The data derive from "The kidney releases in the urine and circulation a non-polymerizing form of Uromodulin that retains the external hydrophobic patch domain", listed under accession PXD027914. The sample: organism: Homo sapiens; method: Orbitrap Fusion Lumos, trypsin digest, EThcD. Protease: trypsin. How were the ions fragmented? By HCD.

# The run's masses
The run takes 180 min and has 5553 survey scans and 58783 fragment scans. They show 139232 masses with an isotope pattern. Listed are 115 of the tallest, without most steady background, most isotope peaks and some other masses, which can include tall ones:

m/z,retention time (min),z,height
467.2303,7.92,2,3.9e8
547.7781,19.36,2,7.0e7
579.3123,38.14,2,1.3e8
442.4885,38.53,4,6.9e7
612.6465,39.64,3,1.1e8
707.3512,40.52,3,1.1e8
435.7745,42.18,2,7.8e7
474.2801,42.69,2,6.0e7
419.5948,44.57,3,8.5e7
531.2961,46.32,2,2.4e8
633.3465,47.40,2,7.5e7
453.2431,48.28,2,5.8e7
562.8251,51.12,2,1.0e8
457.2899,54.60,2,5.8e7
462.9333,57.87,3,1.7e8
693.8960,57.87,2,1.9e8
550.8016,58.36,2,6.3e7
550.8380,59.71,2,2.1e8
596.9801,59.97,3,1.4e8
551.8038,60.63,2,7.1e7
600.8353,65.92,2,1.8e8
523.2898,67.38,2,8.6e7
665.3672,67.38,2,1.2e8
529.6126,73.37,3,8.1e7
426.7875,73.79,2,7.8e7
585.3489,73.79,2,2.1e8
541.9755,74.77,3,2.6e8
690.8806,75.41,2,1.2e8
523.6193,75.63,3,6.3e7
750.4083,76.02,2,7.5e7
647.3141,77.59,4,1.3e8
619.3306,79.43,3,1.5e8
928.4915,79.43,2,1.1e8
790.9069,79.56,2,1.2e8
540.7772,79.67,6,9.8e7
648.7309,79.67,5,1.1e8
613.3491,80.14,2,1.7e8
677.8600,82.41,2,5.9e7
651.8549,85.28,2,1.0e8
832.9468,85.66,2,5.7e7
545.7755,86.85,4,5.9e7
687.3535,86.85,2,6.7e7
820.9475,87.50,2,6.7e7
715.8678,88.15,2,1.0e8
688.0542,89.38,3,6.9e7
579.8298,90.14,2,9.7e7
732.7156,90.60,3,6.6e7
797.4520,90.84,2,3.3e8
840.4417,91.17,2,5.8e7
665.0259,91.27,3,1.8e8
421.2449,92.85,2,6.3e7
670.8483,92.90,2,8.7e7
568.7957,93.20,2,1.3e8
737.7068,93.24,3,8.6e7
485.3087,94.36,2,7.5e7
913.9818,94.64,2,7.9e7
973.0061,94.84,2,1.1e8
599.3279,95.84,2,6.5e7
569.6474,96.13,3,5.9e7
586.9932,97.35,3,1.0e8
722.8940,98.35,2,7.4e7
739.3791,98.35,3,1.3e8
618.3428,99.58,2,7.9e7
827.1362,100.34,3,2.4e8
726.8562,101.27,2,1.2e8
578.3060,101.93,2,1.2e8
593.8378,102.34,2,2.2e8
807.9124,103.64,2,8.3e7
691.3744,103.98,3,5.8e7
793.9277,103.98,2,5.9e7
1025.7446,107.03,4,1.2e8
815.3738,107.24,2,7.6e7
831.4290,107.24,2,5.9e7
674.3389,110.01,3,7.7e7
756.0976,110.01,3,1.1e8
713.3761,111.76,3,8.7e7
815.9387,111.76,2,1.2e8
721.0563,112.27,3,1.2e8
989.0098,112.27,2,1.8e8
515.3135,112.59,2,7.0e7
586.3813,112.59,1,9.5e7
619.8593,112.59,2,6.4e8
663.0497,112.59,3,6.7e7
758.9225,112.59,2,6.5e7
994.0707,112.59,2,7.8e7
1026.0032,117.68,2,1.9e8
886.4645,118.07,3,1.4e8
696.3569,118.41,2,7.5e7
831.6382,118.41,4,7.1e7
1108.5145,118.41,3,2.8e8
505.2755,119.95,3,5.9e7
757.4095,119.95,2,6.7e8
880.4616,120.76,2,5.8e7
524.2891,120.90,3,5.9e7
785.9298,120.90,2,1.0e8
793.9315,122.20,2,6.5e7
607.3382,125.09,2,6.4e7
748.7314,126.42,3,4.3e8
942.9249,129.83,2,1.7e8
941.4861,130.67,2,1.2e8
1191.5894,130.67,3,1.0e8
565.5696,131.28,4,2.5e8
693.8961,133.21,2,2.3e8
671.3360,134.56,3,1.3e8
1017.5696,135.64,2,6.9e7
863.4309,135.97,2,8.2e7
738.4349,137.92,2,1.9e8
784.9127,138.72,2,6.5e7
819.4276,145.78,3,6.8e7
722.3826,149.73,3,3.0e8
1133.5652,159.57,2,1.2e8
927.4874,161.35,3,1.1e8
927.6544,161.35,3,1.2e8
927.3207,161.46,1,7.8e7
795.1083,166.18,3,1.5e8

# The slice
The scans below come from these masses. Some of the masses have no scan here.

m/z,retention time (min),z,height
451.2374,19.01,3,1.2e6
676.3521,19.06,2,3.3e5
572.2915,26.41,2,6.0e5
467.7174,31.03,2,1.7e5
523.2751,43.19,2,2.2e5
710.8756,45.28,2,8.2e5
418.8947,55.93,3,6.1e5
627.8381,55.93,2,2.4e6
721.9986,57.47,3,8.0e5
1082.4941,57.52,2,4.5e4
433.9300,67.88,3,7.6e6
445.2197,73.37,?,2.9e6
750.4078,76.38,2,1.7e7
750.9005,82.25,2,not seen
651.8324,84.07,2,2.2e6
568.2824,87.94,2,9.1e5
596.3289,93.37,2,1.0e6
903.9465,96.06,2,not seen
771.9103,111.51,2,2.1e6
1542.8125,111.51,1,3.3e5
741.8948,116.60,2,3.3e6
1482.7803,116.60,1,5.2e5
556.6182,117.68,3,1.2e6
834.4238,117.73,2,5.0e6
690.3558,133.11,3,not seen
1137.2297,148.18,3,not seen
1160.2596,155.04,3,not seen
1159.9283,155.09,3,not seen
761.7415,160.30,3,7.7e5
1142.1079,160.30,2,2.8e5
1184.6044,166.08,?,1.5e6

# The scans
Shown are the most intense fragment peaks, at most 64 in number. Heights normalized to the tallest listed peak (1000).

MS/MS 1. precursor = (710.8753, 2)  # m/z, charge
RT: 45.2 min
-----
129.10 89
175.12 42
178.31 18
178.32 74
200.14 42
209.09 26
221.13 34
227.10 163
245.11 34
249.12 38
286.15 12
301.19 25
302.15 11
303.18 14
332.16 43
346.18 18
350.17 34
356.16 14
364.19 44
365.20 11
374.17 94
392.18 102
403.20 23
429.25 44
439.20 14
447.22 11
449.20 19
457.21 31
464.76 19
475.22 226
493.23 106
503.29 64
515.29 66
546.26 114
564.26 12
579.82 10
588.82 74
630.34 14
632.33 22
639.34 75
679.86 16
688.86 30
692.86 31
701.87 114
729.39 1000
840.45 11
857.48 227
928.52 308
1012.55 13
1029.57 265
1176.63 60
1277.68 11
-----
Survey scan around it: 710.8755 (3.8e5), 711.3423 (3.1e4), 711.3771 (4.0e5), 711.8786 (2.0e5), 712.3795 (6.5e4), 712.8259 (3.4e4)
Best match: [+42.0106]-TTFTAKPETVQR
Reliability: secure
Ion assignments:
y6	729.39
y8	928.52
y9	1029.57
y7	857.48
b4-H2O	475.22
b2-H2O	227.10
b5-H2O	546.26
precursor-H2O 2+	701.87
b4	493.23
b3	392.18
b3-H2O	374.17
y11 2+	639.34
y10 2+	588.82
y9 2+	515.29
y4	503.29
y10	1176.63
y7 2+	429.25
a3	364.19
internal-TFT-H2O	332.16
internal-AK	200.14
y1	175.12
internal-TF	249.12
internal-TF-CO	221.13
internal-TFT	350.17
b2	245.11
internal-TAK	301.19
y5	632.33
y8 2+	464.76
y2	303.18
y11-H2O 2+	630.34
y9-NH3	1012.55
b5	564.26
y2-NH3	286.15
y11	1277.68
y6 2+	365.20
y7-NH3	840.45
y10-H2O 2+	579.82

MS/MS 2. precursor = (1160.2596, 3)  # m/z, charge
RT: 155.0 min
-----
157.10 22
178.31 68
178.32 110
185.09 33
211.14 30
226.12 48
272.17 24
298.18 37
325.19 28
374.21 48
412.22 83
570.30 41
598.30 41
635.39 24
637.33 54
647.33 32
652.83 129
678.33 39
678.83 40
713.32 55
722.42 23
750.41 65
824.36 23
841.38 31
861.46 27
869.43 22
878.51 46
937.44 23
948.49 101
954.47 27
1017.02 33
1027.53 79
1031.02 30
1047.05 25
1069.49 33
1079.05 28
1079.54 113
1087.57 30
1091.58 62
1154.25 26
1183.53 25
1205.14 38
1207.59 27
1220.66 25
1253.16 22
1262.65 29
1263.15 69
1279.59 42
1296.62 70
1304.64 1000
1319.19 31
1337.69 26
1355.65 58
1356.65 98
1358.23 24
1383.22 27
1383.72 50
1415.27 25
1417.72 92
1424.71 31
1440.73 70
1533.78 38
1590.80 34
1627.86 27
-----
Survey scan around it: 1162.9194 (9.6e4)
Best match: SPLNWDQLDNLKPQSGGPLLPQMSTLC[+57.0215]IAAGR isolated at M+1
Reliability: secure
Ion assignments:
y12	1304.64
y12 2+	652.83
y10	1079.54
y9	948.49
y13	1417.72
b4	412.22
y20 2+	1027.53
b11	1296.62
y27 2+	1440.73
y24 2+ M+1	1263.15
y21 2+	1091.58
b6	713.32
y26 2+ M+1	1383.72
y4	374.21
internal-PQ	226.12
b11-NH3	1279.59
b5	598.30
a5	570.30
y23 2+	1205.14
y28 2+	1533.78
b3	298.18
y29 2+	1590.80
b9	1069.49
b2	185.09
y6	647.33
b12	1424.71
b7	841.38
y25 2+	1319.19
b20 2+	1087.57
b19 2+	1031.02
internal-PL	211.14
y24 2+	1262.65
internal-PLN	325.19
b20-NH3 2+	1079.05
y8	861.46
y11	1207.59
b8	954.47
y15	1627.86
y26 2+	1383.22
precursor-NH3 3+	1154.25
b10	1183.53
b8-NH3	937.44
b7-NH3	824.36
a2	157.10

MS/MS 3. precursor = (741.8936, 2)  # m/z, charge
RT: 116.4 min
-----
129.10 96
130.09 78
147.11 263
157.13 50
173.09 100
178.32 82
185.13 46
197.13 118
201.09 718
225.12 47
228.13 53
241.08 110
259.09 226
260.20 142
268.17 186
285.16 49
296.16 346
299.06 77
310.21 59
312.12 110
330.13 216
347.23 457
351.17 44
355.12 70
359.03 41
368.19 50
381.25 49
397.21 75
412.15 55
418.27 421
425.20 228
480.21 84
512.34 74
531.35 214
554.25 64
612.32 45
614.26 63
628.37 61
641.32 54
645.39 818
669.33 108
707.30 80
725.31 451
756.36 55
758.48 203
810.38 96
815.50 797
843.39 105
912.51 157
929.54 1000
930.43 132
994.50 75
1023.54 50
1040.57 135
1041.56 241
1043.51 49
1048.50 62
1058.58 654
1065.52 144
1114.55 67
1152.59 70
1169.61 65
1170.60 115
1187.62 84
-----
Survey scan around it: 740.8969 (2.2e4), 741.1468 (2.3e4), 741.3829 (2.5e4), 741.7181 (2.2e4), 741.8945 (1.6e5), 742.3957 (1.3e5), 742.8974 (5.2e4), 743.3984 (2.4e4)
Best match: [-17.0265]-QLAEENGINLASIK
Reliability: secure
Ion assignments:
y9	929.54
y6	645.39
y8	815.50
internal-AE	201.09
y10	1058.58
y3	347.23
b7	725.31
y4	418.27
b3	296.16
y1	147.11
y10-NH3	1041.56
b4	425.20
internal-EE	259.09
internal-AEE	330.13
y5	531.35
y7	758.48
a3	268.17
y9-NH3	912.51
b10	1065.52
y2	260.20
y10-H2O	1040.57
a2	197.13
y11-NH3	1170.60
internal-AEE-H2O	312.12
internal-EE-H2O	241.08
internal-AE-CO	173.09
y1-H2O	129.10
y11	1187.62
b7-H2O	707.30
y1-NH3	130.09
a4	397.21
y11-H2O	1169.61
b5	554.25
b10-NH3	1048.50
y6-NH3	628.37
internal-IN	228.13
internal-LA-CO	157.13
internal-NGI	285.16
b2	225.12
internal-LA	185.13

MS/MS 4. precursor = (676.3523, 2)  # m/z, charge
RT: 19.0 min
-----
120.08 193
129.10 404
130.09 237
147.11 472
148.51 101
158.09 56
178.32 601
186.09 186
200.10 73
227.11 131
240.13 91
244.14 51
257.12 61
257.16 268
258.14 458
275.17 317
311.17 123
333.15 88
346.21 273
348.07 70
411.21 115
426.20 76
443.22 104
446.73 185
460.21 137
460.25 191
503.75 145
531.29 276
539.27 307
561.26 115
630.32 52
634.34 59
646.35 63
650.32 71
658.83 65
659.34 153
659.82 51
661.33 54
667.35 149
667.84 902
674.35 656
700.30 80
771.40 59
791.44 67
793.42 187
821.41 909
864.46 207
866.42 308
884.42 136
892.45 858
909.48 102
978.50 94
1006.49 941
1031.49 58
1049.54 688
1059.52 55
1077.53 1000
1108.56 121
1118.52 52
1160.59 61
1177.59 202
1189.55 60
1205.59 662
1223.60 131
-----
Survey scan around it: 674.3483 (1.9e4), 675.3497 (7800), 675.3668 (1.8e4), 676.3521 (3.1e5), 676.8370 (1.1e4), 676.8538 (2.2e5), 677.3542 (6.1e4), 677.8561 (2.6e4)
Best match: SRSETLFANAQK
Reliability: secure
Ion assignments:
b10	1077.53
b9	1006.49
b7	821.41
precursor-NH3 2+	667.84
b8	892.45
a10	1049.54
b11	1205.59
b6	674.35
y1	147.11
y2-NH3	258.14
y1-H2O	129.10
y2	275.17
b10 2+	539.27
y5	531.29
y3	346.21
y2-H2O	257.16
y1-NH3	130.09
a8	864.46
a11	1177.59
imm(F)	120.08
y4	460.25
a7	793.42
internal-AN	186.09
b8 2+	446.73
precursor-H2O 2+	667.35
b9 2+	503.75
b4	460.21
b2-NH3	227.11
y10	1108.56
b5	561.26
b7 2+	411.21
y4-NH3	443.22
a9	978.50
internal-FAN	333.15
internal-AQ	200.10
y7	791.44
a6	646.35
internal-ANA	257.12
internal-AN-CO	158.09
b10-H2O	1059.52
y6-NH3	661.33
b2	244.14

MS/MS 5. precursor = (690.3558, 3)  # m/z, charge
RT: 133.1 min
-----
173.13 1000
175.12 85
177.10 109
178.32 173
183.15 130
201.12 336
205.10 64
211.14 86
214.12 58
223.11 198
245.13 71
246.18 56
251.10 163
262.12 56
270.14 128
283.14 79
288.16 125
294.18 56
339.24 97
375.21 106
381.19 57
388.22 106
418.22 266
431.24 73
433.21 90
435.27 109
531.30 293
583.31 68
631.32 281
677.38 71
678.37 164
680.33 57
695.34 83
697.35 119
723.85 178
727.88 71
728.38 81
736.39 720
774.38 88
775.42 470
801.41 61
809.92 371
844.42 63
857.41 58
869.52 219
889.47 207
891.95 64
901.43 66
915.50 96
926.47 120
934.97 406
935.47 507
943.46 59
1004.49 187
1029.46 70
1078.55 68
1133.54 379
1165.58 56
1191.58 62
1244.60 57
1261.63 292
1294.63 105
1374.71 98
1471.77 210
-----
Best match: SLSYFPIKEDNPFLGWR
Reliability: secure
Ion assignments:
a2	173.13
y12 2+	736.39
y15 2+ M+1	935.47
y6	775.42
y15 2+	934.97
y9	1133.54
y13 2+	809.92
b2	201.12
y4	531.30
y10	1261.63
y10 2+	631.32
y3	418.22
y12	1471.77
y7	889.47
internal-SY-CO	223.11
y8	1004.49
y5	678.37
internal-SY	251.10
internal-PI-CO	183.15
b3-H2O	270.14
b3	288.16
internal-PIKEDN	697.35
y6 2+	388.22
b11	1294.63
y11	1374.71
internal-PIK	339.24
b4-H2O	433.21
internal-PI	211.14
y1	175.12
b6	695.34
y12-NH3 2+ M+1	728.38
y12-NH3 2+	727.88
internal-FP	245.13
internal-PIKED	583.31
y13-NH3 2+	801.41
y10-NH3	1244.60

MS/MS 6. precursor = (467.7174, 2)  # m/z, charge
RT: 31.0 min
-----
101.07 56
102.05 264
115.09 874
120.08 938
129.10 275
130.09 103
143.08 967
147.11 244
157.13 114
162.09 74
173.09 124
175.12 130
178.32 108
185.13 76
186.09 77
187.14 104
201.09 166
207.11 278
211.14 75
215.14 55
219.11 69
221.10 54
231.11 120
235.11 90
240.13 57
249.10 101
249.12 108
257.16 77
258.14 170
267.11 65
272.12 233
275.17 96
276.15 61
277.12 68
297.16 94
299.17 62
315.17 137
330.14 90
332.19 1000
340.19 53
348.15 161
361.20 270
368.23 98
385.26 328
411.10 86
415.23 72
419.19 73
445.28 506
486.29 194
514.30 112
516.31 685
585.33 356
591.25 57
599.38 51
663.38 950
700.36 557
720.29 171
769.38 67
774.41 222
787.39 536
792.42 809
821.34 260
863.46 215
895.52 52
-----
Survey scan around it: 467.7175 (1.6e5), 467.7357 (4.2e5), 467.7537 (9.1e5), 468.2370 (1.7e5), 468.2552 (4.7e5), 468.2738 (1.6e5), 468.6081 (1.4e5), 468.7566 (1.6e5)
Best match: ITEDDWR
Reliability: probable
Ion assignments:
y2	361.20
imm(E)	102.05
y6	821.34
y5	720.29
y1	175.12
a2	187.14
y4	591.25
b2	215.14
Probably mixed in: AAEFAIGQK, 2+, precursor 467.75. Ions: b2 143.08, y1 147.11, b3 272.12, y2 275.17, y3 332.19, b4 419.19, y4 445.28, y5 516.31, y6 663.38, y7 792.42, y8 863.46

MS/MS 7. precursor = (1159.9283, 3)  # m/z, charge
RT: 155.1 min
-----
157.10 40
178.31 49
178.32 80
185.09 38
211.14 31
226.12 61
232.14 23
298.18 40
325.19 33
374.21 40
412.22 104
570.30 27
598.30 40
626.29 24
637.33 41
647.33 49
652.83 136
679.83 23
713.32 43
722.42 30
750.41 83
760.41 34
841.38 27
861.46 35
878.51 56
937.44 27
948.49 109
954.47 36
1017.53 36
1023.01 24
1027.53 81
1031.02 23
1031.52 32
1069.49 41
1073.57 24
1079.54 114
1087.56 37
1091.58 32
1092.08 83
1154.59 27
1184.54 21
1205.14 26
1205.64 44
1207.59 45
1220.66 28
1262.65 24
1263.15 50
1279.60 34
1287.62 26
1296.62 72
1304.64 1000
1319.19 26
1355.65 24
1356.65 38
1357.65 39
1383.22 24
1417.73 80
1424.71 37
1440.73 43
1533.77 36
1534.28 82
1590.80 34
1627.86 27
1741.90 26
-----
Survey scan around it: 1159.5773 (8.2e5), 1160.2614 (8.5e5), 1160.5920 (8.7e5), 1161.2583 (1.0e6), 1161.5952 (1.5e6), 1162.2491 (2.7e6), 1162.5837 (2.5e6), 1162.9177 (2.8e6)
Best match: SPLNWDQLDNLKPQSGGPLLPQMSTLC[+57.0215]IAAGR
Reliability: secure
Ion assignments:
y12	1304.64
y12 2+	652.83
y10	1079.54
y9	948.49
b4	412.22
y28 2+ M+1	1534.28
y20 2+	1027.53
y13	1417.73
b11	1296.62
internal-PQ	226.12
y24 2+ M+1	1263.15
y6	647.33
y11	1207.59
y23 2+ M+1	1205.64
y27 2+	1440.73
b6	713.32
b9	1069.49
y4	374.21
a2	157.10
b5	598.30
b3	298.18
b2	185.09
b20 2+	1087.56
b12	1424.71
y28 2+	1533.77
b8	954.47
y8	861.46
b11-NH3	1279.60
y7	760.41
y29 2+	1590.80
internal-PLN	325.19
b19 2+ M+1	1031.52
y21 2+	1091.58
internal-PL	211.14
y15	1627.86
b8-NH3	937.44
a5	570.30
b7	841.38
y25 2+	1319.19
y23 2+	1205.14
y12-NH3	1287.62
y17	1741.90
y26 2+	1383.22
y24 2+	1262.65
internal-PLNWD	626.29
y2	232.14
b19 2+	1031.02

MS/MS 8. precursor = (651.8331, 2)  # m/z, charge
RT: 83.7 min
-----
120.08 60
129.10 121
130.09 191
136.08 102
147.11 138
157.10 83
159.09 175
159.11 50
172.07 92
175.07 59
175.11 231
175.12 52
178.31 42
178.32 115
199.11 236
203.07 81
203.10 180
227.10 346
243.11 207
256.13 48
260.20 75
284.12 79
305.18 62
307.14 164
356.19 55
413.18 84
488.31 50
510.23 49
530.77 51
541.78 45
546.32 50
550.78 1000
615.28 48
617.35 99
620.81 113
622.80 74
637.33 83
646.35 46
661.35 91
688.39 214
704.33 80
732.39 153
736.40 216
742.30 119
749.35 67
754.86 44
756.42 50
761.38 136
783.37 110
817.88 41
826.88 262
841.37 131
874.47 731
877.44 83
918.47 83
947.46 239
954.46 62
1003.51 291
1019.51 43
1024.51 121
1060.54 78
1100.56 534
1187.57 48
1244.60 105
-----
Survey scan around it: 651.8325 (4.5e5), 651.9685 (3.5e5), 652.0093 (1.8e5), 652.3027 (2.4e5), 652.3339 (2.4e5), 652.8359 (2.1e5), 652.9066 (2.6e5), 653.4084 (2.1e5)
Best match: TTPEWAEEVLK
Reliability: secure
Ion assignments:
y9 2+	550.78
y7	874.47
y9	1100.56
internal-PE	227.10
y8	1003.51
internal-TP	199.11
a2	175.11
y6	688.39
y1-NH3	130.09
b2	203.10
imm(W)	159.09
y1	147.11
y1-H2O	129.10
internal-PEWAEE	742.30
y5	617.35
internal-PEW	413.18
y2	260.20
y4	488.31
b5	615.28
y9-H2O 2+	541.78

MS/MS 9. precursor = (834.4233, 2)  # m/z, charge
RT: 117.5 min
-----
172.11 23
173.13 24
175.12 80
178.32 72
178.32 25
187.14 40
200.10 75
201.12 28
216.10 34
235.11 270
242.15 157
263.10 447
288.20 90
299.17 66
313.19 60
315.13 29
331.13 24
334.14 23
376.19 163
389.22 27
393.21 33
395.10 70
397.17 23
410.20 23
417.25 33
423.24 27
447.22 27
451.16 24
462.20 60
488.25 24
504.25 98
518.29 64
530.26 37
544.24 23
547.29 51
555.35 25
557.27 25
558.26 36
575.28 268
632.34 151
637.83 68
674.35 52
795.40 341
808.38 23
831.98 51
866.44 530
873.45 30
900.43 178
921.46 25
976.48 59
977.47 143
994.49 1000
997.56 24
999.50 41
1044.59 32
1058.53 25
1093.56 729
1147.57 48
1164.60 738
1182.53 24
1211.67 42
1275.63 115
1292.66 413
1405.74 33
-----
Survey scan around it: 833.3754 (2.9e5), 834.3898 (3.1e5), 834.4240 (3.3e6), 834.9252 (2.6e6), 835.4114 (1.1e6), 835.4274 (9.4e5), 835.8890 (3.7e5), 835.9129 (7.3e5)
Best match: DFIQAVQAYNTEIR
Reliability: secure
Ion assignments:
y8	994.49
y10	1164.60
y9	1093.56
y7	866.44
b2	263.10
y11	1292.66
y6	795.40
a2	235.11
b5	575.28
b3	376.19
internal-IQ	242.15
y5	632.34
y8-NH3	977.47
y11-NH3	1275.63
b4	504.25
y2	288.20
y1	175.12
internal-QA	200.10
y11-H2O 2+	637.83
internal-QAV	299.17
y4	518.29
internal-IQA	313.19
y8-H2O	976.48
b6	674.35
y9 2+	547.29
y10-NH3	1147.57
b5-NH3	558.26
internal-NT	216.10
y3	417.25
y12	1405.74
b8	873.45
internal-FIQ	389.22
b5-H2O	557.27
internal-QA-CO	172.11

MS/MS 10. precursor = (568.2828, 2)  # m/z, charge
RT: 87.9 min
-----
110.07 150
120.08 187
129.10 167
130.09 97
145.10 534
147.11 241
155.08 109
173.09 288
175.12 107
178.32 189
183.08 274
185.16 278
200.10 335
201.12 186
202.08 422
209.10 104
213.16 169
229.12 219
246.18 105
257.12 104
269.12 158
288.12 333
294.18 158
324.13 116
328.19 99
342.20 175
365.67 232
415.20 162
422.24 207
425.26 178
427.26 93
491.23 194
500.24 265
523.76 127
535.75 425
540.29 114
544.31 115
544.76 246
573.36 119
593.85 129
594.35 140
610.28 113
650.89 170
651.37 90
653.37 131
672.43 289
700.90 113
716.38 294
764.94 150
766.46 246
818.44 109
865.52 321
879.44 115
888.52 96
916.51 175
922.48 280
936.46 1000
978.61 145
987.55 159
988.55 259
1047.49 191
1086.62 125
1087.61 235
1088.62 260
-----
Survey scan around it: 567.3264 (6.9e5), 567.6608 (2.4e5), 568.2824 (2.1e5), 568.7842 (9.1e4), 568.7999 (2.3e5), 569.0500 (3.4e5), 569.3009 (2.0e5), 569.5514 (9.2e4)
Best match: AQGYFFGAFK
Reliability: secure
Ion assignments:
y8	936.46
b2	200.10
y6	716.38
b2-NH3	183.08
y1	147.11
y4	422.24
y9-NH3	1047.49
imm(F)	120.08
y1-H2O	129.10
y2	294.18
y7	879.44
b3	257.12
y1-NH3	130.09

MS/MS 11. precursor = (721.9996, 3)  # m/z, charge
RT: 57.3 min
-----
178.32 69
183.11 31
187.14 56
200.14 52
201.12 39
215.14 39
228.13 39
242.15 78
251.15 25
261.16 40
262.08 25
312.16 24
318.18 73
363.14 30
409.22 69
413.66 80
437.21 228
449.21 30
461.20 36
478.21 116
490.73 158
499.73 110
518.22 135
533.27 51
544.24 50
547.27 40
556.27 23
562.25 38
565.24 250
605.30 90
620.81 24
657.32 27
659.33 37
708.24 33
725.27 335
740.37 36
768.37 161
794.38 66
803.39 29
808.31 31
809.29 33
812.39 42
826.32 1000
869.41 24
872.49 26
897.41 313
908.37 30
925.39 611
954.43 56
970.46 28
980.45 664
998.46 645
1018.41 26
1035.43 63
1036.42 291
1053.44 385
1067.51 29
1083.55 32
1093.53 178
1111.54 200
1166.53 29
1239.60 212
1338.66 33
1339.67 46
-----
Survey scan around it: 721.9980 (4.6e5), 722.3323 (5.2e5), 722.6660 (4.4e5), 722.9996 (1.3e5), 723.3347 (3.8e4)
Best match: ADIHPAYETIQVTC[+57.0215]SC[+57.0215]GNK
Reliability: secure
Ion assignments:
y7	826.32
b9-H2O	980.45
b9	998.46
y8	925.39
y9	1053.44
y6	725.27
b8	897.41
y9-NH3	1036.42
y5	565.24
b4	437.21
b11	1239.60
b10	1111.54
b10-H2O	1093.53
b7	768.37
b9-H2O 2+	490.73
y9-H2O 2+	518.22
y4	478.21
b9 2+	499.73
b6	605.30
y7 2+	413.66
internal-IQ	242.15
y3	318.18
a4	409.22
y9-H2O	1035.43
internal-TI-CO	187.14
internal-QV-CO	200.14
b12 M+1	1339.67
y2	261.16
b10-H2O 2+	547.27
internal-TI	215.14
internal-VT	201.12
internal-QV	228.13
internal-PAYET	562.25
a7	740.37
internal-PAYE	461.20
y6-NH3	708.24
b12	1338.66
y7-NH3	809.29
a10	1083.55
internal-VT-H2O	183.11
y7-H2O	808.31
b8 2+	449.21
y6 2+	363.14
y10	1166.53
a9	970.46
internal-IH	251.15
internal-TC[+57.0215]	262.08
a8	869.41
b10 2+	556.27

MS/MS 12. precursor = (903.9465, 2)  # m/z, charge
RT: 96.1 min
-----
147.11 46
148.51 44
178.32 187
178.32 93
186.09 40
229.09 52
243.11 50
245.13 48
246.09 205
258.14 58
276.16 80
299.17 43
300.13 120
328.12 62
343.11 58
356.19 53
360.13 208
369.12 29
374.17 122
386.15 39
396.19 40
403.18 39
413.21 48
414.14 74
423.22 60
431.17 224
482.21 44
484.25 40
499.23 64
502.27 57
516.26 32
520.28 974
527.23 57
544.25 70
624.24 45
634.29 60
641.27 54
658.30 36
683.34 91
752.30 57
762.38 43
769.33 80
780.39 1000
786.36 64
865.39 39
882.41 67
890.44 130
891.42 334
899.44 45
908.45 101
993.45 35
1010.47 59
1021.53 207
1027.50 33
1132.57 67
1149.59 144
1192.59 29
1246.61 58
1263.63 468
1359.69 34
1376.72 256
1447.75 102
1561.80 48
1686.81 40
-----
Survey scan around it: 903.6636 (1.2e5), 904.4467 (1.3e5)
Best match: MNNALNQLQPYPFEK
Reliability: secure
Ion assignments:
y6	780.39
y4	520.28
y10	1263.63
y7-NH3	891.42
y11	1376.72
b4	431.17
b3	360.13
y8	1021.53
b2	246.09
y9	1149.59
y7-H2O	890.44
internal-PFE	374.17
internal-NNA	300.13
y12	1447.75
y7	908.45
y5	683.34
b7-NH3	769.33
y2	276.16
b4-NH3	414.14
b5	544.25
y9-NH3	1132.57
b8-NH3	882.41
b7	786.36
internal-PYPFE	634.29
y3	423.22
b9-NH3	1010.47
b3-NH3	343.11
y2-H2O	258.14
y10-NH3	1246.61
b5-NH3	527.23
y4-H2O	502.27
b6-NH3	641.27
internal-LNQ	356.19
internal-NN	229.09
internal-NQ	243.11
y13	1561.80
internal-PF	245.13
internal-NNAL	413.21
y1	147.11
b8	899.44
y6-H2O	762.38
internal-NAL	299.17
internal-NQLQ	484.25
internal-NA	186.09
a4	403.18
b6	658.30
y11-NH3	1359.69
b9	1027.50
a5	516.26

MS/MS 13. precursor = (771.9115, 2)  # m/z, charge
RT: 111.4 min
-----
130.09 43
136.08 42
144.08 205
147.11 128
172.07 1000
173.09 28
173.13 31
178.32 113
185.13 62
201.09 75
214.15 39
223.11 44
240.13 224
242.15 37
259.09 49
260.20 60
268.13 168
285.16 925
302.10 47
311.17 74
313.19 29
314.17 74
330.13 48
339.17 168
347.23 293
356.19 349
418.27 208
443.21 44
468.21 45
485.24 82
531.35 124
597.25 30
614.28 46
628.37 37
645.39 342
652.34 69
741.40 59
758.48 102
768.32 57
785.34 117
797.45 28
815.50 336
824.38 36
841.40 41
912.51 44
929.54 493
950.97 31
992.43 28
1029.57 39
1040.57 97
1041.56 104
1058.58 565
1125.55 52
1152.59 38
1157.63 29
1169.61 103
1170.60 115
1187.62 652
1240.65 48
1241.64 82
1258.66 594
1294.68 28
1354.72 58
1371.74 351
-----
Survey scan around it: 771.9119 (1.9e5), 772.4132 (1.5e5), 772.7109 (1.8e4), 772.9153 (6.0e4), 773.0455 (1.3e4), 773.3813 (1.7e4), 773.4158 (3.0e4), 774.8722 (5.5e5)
Against scan 3, the neutral mass is about 60.04 Da heavier. Recurring here: scan 3's y4, y5, y6, y7, y8, y9, y10 and y11. Shifted by that mass: scan 3's b2 to 285.16, b3 to 356.19, b4 to 485.24, b5 to 614.28, b7 to 785.34.
Best match: [+43.0058]-QLAEENGINLASIK
Reliability: probable
Ion assignments:
b1	172.07
b2	285.16
y11	1187.62
y12	1258.66
y10	1058.58
y9	929.54
y13	1371.74
b3	356.19
y6	645.39
y8	815.50
y3	347.23
y4	418.27
a1	144.08
b2-NH3	268.13
b3-NH3	339.17
y1	147.11
y5	531.35
b7	785.34
y11-NH3	1170.60
y10-NH3	1041.56
y11-H2O	1169.61
y7	758.48
y10-H2O	1040.57
b4	485.24
y12-NH3	1241.64
internal-AE	201.09
internal-LAE	314.17
internal-LA	185.13
y2	260.20
y13-NH3	1354.72
b7-NH3	768.32
b10	1125.55
internal-EE	259.09
internal-AEE	330.13
y12-H2O	1240.65
b5	614.28
b4-NH3	468.21
internal-LAEE	443.21
y9-NH3	912.51
y1-NH3	130.09
b5-NH3	597.25
internal-AE-CO	173.09

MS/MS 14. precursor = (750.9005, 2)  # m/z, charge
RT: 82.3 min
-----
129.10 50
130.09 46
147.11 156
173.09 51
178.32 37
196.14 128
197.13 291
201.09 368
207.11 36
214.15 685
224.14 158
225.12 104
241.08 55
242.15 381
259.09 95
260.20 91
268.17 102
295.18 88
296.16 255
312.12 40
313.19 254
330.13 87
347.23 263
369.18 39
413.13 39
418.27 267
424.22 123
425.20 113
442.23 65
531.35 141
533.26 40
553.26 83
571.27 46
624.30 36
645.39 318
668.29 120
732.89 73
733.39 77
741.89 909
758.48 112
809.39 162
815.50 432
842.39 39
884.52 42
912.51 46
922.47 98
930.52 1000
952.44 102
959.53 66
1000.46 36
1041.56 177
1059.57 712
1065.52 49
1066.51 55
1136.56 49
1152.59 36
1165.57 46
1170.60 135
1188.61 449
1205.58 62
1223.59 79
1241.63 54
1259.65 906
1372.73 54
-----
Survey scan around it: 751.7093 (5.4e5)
Relative to scan 3, the neutral mass is about 18.01 Da heavier. Shared peaks include that scan's y1, y2, y3, y4, y5, y6, y7 and y8.
Best match: QLAEEN[+0.9840]GINLASIK
Reliability: secure
Ion assignments:
y9	930.52
precursor-H2O 2+	741.89
y12	1259.65
y10	1059.57
a2	214.15
y11	1188.61
y8	815.50
b2	242.15
internal-AE	201.09
y6	645.39
y4	418.27
y3	347.23
b3-NH3	296.16
b3	313.19
y10-H2O	1041.56
b2-H2O	224.14
y1	147.11
y5	531.35
y11-H2O	1170.60
b4-H2O	424.22
b6-H2O	668.29
b4-NH3	425.20
y7	758.48
b2-NH3	225.12
b9-H2O	952.44
internal-EE	259.09
y2	260.20
b3-H2O	295.18
internal-AEE	330.13
b5-H2O	553.26
b12-H2O	1223.59
b4	442.23
b10-NH3	1066.51
internal-EE-H2O	241.08
y12-H2O	1241.63
y13	1372.73
internal-AE-CO	173.09
y1-H2O	129.10
b11-H2O	1136.56
b10-H2O	1065.52
y1-NH3	130.09
b5	571.27
y9-H2O	912.51
internal-AEE-H2O	312.12

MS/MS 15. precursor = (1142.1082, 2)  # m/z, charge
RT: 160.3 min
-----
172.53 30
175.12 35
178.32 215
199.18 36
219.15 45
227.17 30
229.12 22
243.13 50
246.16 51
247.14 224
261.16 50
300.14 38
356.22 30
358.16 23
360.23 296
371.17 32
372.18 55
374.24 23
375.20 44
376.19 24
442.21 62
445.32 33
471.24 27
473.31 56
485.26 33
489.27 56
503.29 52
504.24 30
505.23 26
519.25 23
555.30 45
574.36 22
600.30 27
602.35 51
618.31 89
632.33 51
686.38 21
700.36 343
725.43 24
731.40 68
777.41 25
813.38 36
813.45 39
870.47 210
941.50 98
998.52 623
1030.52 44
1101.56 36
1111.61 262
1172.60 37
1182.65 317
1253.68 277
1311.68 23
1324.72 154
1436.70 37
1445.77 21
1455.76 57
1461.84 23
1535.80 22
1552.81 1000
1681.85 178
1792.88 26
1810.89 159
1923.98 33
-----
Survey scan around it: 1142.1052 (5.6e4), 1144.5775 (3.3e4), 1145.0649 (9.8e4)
Best match: VFLIEEPMAAAIGAGLPVEEAR
Reliability: secure
Ion assignments:
y16	1552.81
y10	998.52
y6	700.36
y12	1182.65
b3	360.23
y13	1253.68
y11	1111.61
b2	247.14
y8	870.47
y17	1681.85
y18	1810.89
y14	1324.72
y9	941.50
b6	731.40
internal-PMAAA	442.21
y15	1455.76
b4	473.31
internal-IEE	372.18
internal-FLIE	503.29
y2	246.16
b5	602.35
internal-IE	243.13
internal-FL	261.16
internal-PMAAAI	555.30
a2	219.15
b9	1030.52
y3	375.20
y7	813.45
internal-PMA	300.14
b11	1172.60
internal-LI-CO	199.18
b10	1101.56
y1	175.12
a4	445.32
internal-LIEE	485.26
y19	1923.98
internal-PMAA	371.17
internal-LI	227.17
y4	504.24
internal-LIE	356.22
y18-H2O	1792.88
internal-FLI	374.24
internal-VEE	358.16
a5	574.36
internal-VE	229.12
y16-NH3	1535.80

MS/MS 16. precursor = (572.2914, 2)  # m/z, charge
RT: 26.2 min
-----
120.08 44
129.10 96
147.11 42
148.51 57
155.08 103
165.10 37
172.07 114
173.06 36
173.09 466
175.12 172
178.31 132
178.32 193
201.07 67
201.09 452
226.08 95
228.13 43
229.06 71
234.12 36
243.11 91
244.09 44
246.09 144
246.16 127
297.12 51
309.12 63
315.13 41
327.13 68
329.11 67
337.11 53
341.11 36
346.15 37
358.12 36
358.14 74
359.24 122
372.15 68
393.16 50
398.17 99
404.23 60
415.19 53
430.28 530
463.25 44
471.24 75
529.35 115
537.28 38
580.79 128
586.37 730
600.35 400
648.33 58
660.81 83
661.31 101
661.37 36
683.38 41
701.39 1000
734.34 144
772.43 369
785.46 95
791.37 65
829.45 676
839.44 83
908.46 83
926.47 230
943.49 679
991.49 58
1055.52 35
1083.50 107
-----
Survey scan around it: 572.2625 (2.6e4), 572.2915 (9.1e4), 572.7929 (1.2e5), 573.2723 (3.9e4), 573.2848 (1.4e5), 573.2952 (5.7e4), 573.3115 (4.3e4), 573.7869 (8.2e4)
Best match: AENGADGVALAR
Reliability: secure
Ion assignments:
y7	701.39
y6	586.37
y10	943.49
y9	829.45
y4	430.28
a2	173.09
b2	201.09
y8	772.43
y10-NH3	926.47
y1	175.12
y2	246.16
y3	359.24
y5	529.35
internal-NG	172.07
internal-EN-H2O	226.08
internal-NGA	243.11
internal-NGAD	358.14
b4	372.15
b3-H2O	297.12
internal-EN	244.09
y10-H2O 2+	463.25
internal-GVA	228.13
b3	315.13
y7-H2O	683.38
internal-DG	173.06
y11-NH3	1055.52

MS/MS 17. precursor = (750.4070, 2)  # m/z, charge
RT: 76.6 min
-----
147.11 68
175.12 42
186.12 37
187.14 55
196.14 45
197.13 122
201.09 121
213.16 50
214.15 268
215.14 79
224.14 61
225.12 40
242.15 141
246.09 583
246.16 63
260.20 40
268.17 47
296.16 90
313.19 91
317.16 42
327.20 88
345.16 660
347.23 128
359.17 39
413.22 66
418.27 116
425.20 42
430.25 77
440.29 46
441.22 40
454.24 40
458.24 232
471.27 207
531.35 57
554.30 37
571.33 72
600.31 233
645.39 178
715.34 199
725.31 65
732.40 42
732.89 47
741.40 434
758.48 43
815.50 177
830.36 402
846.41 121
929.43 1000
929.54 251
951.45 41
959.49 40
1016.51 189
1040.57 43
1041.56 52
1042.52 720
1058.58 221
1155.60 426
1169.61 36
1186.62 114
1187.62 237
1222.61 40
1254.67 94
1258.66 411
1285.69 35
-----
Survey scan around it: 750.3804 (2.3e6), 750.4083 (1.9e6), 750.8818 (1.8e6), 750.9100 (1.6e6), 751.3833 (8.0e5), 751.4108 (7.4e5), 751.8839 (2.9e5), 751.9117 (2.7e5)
Compared with scan 14, the neutral mass is about 0.99 Da lighter. Recurring here: that scan's y1, y2, y3, y4, y5, y6, y7 and y8. Shifted by that mass: scan 14's y9 to 929.54, y10 to 1058.58, y11 to 1187.62, y12 to 1258.66.
Best match: QLAEENGINLASIK
Reliability: secure
Ion assignments:
precursor-H2O 2+	741.40
y12	1258.66
a2	214.15
y9	929.54
y11	1187.62
y10	1058.58
y6	645.39
y8	815.50
b2	242.15
y3	347.23
y4	418.27
b3	313.19
b3-NH3	296.16
y1	147.11
b7-NH3	725.31
b2-H2O	224.14
y5	531.35
y10-NH3	1041.56
y10-H2O	1040.57
y7	758.48
b4-NH3	425.20
b9-H2O	951.45
y2	260.20
b2-NH3	225.12
b12-H2O	1222.61
y11-H2O	1169.61
Probably mixed in: MNVLIVDDEPQAR, 2+, precursor 750.38. Ions: y1 175.12, b2 246.09, y2 246.16, b3 345.16, b4 458.24, y4 471.27, b5 571.33, y5 600.31, y6 715.34, y7 830.36, y8 929.43, y9 1042.52, y10 1155.60, y11 1254.67

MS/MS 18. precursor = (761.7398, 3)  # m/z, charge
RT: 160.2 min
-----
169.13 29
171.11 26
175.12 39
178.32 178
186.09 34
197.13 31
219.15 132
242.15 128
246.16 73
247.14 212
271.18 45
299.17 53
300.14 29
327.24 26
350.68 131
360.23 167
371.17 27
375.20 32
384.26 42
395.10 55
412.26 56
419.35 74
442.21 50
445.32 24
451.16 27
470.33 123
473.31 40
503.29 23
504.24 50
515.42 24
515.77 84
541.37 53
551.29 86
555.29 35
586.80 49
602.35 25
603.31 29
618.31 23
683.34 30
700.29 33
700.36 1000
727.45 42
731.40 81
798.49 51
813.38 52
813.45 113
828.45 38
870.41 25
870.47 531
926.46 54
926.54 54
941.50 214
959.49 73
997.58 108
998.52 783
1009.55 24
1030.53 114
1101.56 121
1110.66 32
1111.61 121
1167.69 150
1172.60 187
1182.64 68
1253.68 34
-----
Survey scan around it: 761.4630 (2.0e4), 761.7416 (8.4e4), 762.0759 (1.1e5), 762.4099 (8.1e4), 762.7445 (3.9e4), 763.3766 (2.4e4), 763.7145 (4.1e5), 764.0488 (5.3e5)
Same neutral mass as scan 15, in a different charge state and at about the same time. The peaks in common include that scan's y6, y7, y8, y9, y10, y11, y12 and y13.
Best match: VFLIEEPMAAAIGAGLPVEEAR
Reliability: secure
Ion assignments:
y6	700.36
y10	998.52
y8	870.47
y9	941.50
b2	247.14
b11	1172.60
b3	360.23
a2	219.15
y6 2+	350.68
internal-AIG	242.15
b10	1101.56
y11	1111.61
b9	1030.53
y7	813.45
b6	731.40
b8	959.49
y2	246.16
y12	1182.64
internal-IGAG	299.17
y4	504.24
internal-PMAAA	442.21
b4	473.31
y1	175.12
b7	828.45
internal-PMAAAI	555.29
y13	1253.68
internal-GAG	186.09
y3	375.20
internal-PV	197.13
y6-NH3	683.34
y5	603.31
internal-PMA	300.14
internal-PV-CO	169.13
internal-PMAA	371.17
internal-IG	171.11
b5	602.35
a4	445.32
internal-FLIE	503.29

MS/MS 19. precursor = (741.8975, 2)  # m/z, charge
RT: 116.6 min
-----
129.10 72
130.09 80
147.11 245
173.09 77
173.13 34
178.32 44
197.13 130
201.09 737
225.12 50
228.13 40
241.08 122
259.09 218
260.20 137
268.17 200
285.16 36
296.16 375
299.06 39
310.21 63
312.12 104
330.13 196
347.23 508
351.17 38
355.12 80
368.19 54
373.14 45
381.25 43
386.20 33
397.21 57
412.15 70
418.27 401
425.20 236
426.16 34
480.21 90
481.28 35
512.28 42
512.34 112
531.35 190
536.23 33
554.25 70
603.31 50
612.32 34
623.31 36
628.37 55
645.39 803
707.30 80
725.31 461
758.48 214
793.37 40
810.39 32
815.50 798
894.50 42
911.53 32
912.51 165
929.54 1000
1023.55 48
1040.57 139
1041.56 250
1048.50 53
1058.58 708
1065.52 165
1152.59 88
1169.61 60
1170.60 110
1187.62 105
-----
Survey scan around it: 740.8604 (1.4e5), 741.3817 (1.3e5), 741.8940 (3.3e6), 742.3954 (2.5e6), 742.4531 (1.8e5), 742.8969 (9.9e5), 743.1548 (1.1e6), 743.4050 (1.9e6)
Same precursor as scan 3 and at about the same time. Shared peaks include scan 3's y4, y5, y6, y7, y8, y9, y10 and y11.
Best match: [-17.0265]-QLAEENGINLASIK
Reliability: secure
Ion assignments:
y9	929.54
y6	645.39
y8	815.50
internal-AE	201.09
y10	1058.58
y3	347.23
b7	725.31
y4	418.27
b3	296.16
y10-NH3	1041.56
y1	147.11
b4	425.20
internal-EE	259.09
y7	758.48
a3	268.17
internal-AEE	330.13
y5	531.35
y9-NH3	912.51
b10	1065.52
y10-H2O	1040.57
y2	260.20
a2	197.13
internal-EE-H2O	241.08
y11-NH3	1170.60
y11	1187.62
internal-AEE-H2O	312.12
y1-NH3	130.09
b7-H2O	707.30
internal-EEN-H2O	355.12
internal-AE-CO	173.09
y1-H2O	129.10
b5	554.25
y11-H2O	1169.61
a4	397.21
y6-NH3	628.37
b10-NH3	1048.50
b2	225.12
internal-EEN	373.14
internal-IN	228.13
internal-NGI	285.16
internal-NLAS	386.20
b5-H2O	536.23
y9-H2O	911.53

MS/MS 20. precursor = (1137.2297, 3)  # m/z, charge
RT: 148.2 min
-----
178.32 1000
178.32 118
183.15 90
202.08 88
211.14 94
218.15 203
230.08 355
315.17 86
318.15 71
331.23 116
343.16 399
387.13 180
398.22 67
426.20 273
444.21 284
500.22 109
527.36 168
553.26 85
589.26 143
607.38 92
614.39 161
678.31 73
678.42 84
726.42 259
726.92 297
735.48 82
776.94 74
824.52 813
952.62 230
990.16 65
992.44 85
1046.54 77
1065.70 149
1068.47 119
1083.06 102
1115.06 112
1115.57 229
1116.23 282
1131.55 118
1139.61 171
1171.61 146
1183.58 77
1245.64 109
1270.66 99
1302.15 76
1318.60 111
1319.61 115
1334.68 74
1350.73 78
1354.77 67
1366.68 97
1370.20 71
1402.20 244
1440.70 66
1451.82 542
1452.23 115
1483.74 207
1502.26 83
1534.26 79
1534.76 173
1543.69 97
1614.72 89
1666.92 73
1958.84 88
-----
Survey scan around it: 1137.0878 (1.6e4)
Best match: NDLTYAENFLHMM[+15.9949]FNTPC[+57.0215]EIKPISPVLAK
Reliability: uncertain
Alternative assignments: NDLTYAENFLHM[+15.9949]MFNTPC[+57.0215]EIKPISPVLAK (uncertain)
Same sequence; the site is what is uncertain.
Ion assignments, taking the likeliest candidate:
y8	824.52
y13	1451.82
b3	343.16
b2	230.08
y13 2+ M+1	726.92
b4	444.21
b4-H2O	426.20
y13 2+	726.42
y24 2+	1402.20
y9	952.62
y19 2+ M+1	1115.57
y25 2+	1483.74
y2	218.15
internal-PC[+57.0215]E	387.13
y26 2+ M+1	1534.76
y20-CH4SO 2+	1139.61
y5	527.36
y6	614.39
y10	1065.70
y20 2+	1171.61
b5-H2O	589.26
b9	1068.47
precursor-NH3 3+	1131.55
y3	331.23
b11 M+1	1319.61
y19 2+	1115.06
b11	1318.60
internal-PC[+57.0215]EI	500.22
y19-CH4SO 2+	1083.06
y23 2+	1366.68
internal-PI	211.14
internal-PISPVL	607.38
internal-PI-CO	183.15
b16	1958.84
a2	202.08
a3	315.17
y26-CH4SO 2+	1502.26
y26 2+	1534.26
y18 2+	1046.54
y22 2+	1302.15
y23-CH4SO 2+	1334.68
y14 2+	776.94
b6	678.31
y15	1666.92
y24-CH4SO 2+	1370.20
internal-FLH	398.22
y12	1354.77

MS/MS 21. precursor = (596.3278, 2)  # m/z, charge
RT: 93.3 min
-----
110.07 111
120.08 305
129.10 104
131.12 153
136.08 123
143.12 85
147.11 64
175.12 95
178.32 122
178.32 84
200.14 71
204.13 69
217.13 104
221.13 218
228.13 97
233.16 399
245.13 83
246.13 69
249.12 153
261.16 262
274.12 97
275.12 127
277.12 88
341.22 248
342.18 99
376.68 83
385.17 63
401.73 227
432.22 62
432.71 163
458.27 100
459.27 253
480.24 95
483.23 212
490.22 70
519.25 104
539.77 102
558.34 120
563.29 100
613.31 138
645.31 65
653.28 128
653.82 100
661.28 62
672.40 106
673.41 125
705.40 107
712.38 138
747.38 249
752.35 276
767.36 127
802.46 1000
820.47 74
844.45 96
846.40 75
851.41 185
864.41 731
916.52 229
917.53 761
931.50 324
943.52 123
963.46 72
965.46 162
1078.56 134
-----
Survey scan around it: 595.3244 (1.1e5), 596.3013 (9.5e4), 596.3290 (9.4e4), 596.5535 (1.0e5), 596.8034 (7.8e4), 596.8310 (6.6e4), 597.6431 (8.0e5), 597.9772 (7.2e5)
Best match: IFEPFVQVGR
Reliability: secure
Ion assignments:
y7	802.46
a2	233.16
y8	931.50
imm(F)	120.08
b2	261.16
y4	459.27
y7 2+	401.73
y9	1078.56
y5	558.34
y6	705.40
y1	175.12
Probably mixed in: HHNTYVVNLNNLVPGTEFEGK, 4+, precursor 596.30. Ions: y1 147.11, y2 204.13, b2 275.12, y4 480.24, b4 490.22, b5 653.28, b6 752.35, y7 767.36, b7 851.41, y8 864.41, b8 965.46

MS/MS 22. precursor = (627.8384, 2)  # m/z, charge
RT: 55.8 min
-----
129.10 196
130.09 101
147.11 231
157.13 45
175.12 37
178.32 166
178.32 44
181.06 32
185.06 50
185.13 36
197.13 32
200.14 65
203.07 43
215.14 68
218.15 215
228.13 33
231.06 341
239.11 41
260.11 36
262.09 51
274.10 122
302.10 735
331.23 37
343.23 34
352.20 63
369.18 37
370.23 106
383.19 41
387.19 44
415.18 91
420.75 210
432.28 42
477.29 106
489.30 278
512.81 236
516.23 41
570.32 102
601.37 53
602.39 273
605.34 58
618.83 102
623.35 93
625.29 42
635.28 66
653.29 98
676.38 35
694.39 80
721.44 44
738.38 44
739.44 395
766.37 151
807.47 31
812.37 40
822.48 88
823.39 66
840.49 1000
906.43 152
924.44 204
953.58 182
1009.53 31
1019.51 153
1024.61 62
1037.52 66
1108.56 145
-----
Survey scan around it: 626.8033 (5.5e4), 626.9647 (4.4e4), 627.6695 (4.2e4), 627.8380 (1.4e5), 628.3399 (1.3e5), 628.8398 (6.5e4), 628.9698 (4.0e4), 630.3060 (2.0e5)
Best match: DDAITHLGTIAK
Reliability: secure
Ion assignments:
y8	840.49
b3	302.10
y7	739.44
b2	231.06
y5	489.30
y6	602.39
y10 2+	512.81
y1	147.11
y2	218.15
y8 2+	420.75
b9	924.44
y1-H2O	129.10
y9	953.58
b10-H2O	1019.51
b9-H2O	906.43
b7	766.37
b11	1108.56
a3	274.10
y7 2+	370.23
y9 2+	477.29
y11 2+	570.32
precursor-H2O 2+	618.83
y1-NH3	130.09
b6	653.29
b4	415.18
y8-H2O	822.48
internal-IT	215.14
b6-H2O	635.28
b8	823.39
b10	1037.52
y2-H2O	200.14
internal-ITH	352.20
y10	1024.61
internal-AI-CO	157.13
a4	387.19
a7	738.38
y7-H2O	721.44
a2	203.07
a6	625.29
y4	432.28
b5	516.23
internal-TH	239.11
y3	331.23
internal-AI	185.13
internal-IT-H2O	197.13
a10	1009.53

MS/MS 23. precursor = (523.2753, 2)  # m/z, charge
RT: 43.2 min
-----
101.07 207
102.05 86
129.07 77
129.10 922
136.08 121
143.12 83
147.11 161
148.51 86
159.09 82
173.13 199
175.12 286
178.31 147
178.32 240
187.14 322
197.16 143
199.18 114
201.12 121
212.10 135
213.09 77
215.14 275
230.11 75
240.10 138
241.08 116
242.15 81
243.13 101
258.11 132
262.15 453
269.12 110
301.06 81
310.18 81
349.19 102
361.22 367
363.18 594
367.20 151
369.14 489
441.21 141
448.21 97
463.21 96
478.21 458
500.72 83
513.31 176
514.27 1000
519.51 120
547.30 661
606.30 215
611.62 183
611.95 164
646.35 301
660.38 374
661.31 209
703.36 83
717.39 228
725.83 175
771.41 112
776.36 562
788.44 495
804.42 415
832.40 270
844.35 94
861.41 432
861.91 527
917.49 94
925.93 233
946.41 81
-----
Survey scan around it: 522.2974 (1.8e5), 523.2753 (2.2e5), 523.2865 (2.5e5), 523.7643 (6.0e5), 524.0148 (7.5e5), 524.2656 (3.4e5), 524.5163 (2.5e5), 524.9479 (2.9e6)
Best match: QEQLWVSR
Reliability: secure
Ion assignments:
precursor-H2O 2+	514.27
y4	547.30
y6	788.44
b3-NH3	369.14
y2	262.15
y5	660.38
y3	361.22
y1	175.12
a1	101.07
b2-H2O	240.10
b2	258.11
b2-NH3	241.08
y6-NH3	771.41
y7	917.49
imm(E)	102.05
imm(W)	159.09
a2	230.11

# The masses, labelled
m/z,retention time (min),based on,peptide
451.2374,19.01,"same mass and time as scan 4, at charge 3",SRSETLFANAQK
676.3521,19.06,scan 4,SRSETLFANAQK
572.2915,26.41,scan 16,AENGADGVALAR
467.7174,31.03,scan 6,ITEDDWR
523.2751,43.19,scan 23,QEQLWVSR
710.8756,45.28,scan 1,[+42.0106]-TTFTAKPETVQR
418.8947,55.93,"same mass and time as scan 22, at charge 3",DDAITHLGTIAK
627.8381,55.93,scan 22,DDAITHLGTIAK
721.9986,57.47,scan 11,ADIHPAYETIQVTC[+57.0215]SC[+57.0215]GNK
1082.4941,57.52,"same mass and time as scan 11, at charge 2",ADIHPAYETIQVTC[+57.0215]SC[+57.0215]GNK
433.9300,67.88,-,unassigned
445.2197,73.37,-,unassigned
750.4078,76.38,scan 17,QLAEENGINLASIK
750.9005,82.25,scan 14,QLAEEN[+0.9840]GINLASIK
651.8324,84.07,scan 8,TTPEWAEEVLK
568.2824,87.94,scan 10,AQGYFFGAFK
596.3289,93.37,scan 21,IFEPFVQVGR
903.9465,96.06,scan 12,MNNALNQLQPYPFEK
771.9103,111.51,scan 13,[+43.0058]-QLAEENGINLASIK
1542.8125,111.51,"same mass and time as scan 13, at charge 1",[+43.0058]-QLAEENGINLASIK
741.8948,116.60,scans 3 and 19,[-17.0265]-QLAEENGINLASIK
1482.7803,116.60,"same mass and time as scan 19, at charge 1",[-17.0265]-QLAEENGINLASIK
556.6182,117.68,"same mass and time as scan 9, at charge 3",DFIQAVQAYNTEIR
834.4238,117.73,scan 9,DFIQAVQAYNTEIR
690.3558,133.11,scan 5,SLSYFPIKEDNPFLGWR
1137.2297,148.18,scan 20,NDLTYAENFLHMM[+15.9949]FNTPC[+57.0215]EIKPISPVLAK (site uncertain)
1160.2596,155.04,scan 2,SPLNWDQLDNLKPQSGGPLLPQMSTLC[+57.0215]IAAGR isolated at M+1
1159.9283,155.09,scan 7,SPLNWDQLDNLKPQSGGPLLPQMSTLC[+57.0215]IAAGR
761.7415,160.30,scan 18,VFLIEEPMAAAIGAGLPVEEAR
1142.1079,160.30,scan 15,VFLIEEPMAAAIGAGLPVEEAR
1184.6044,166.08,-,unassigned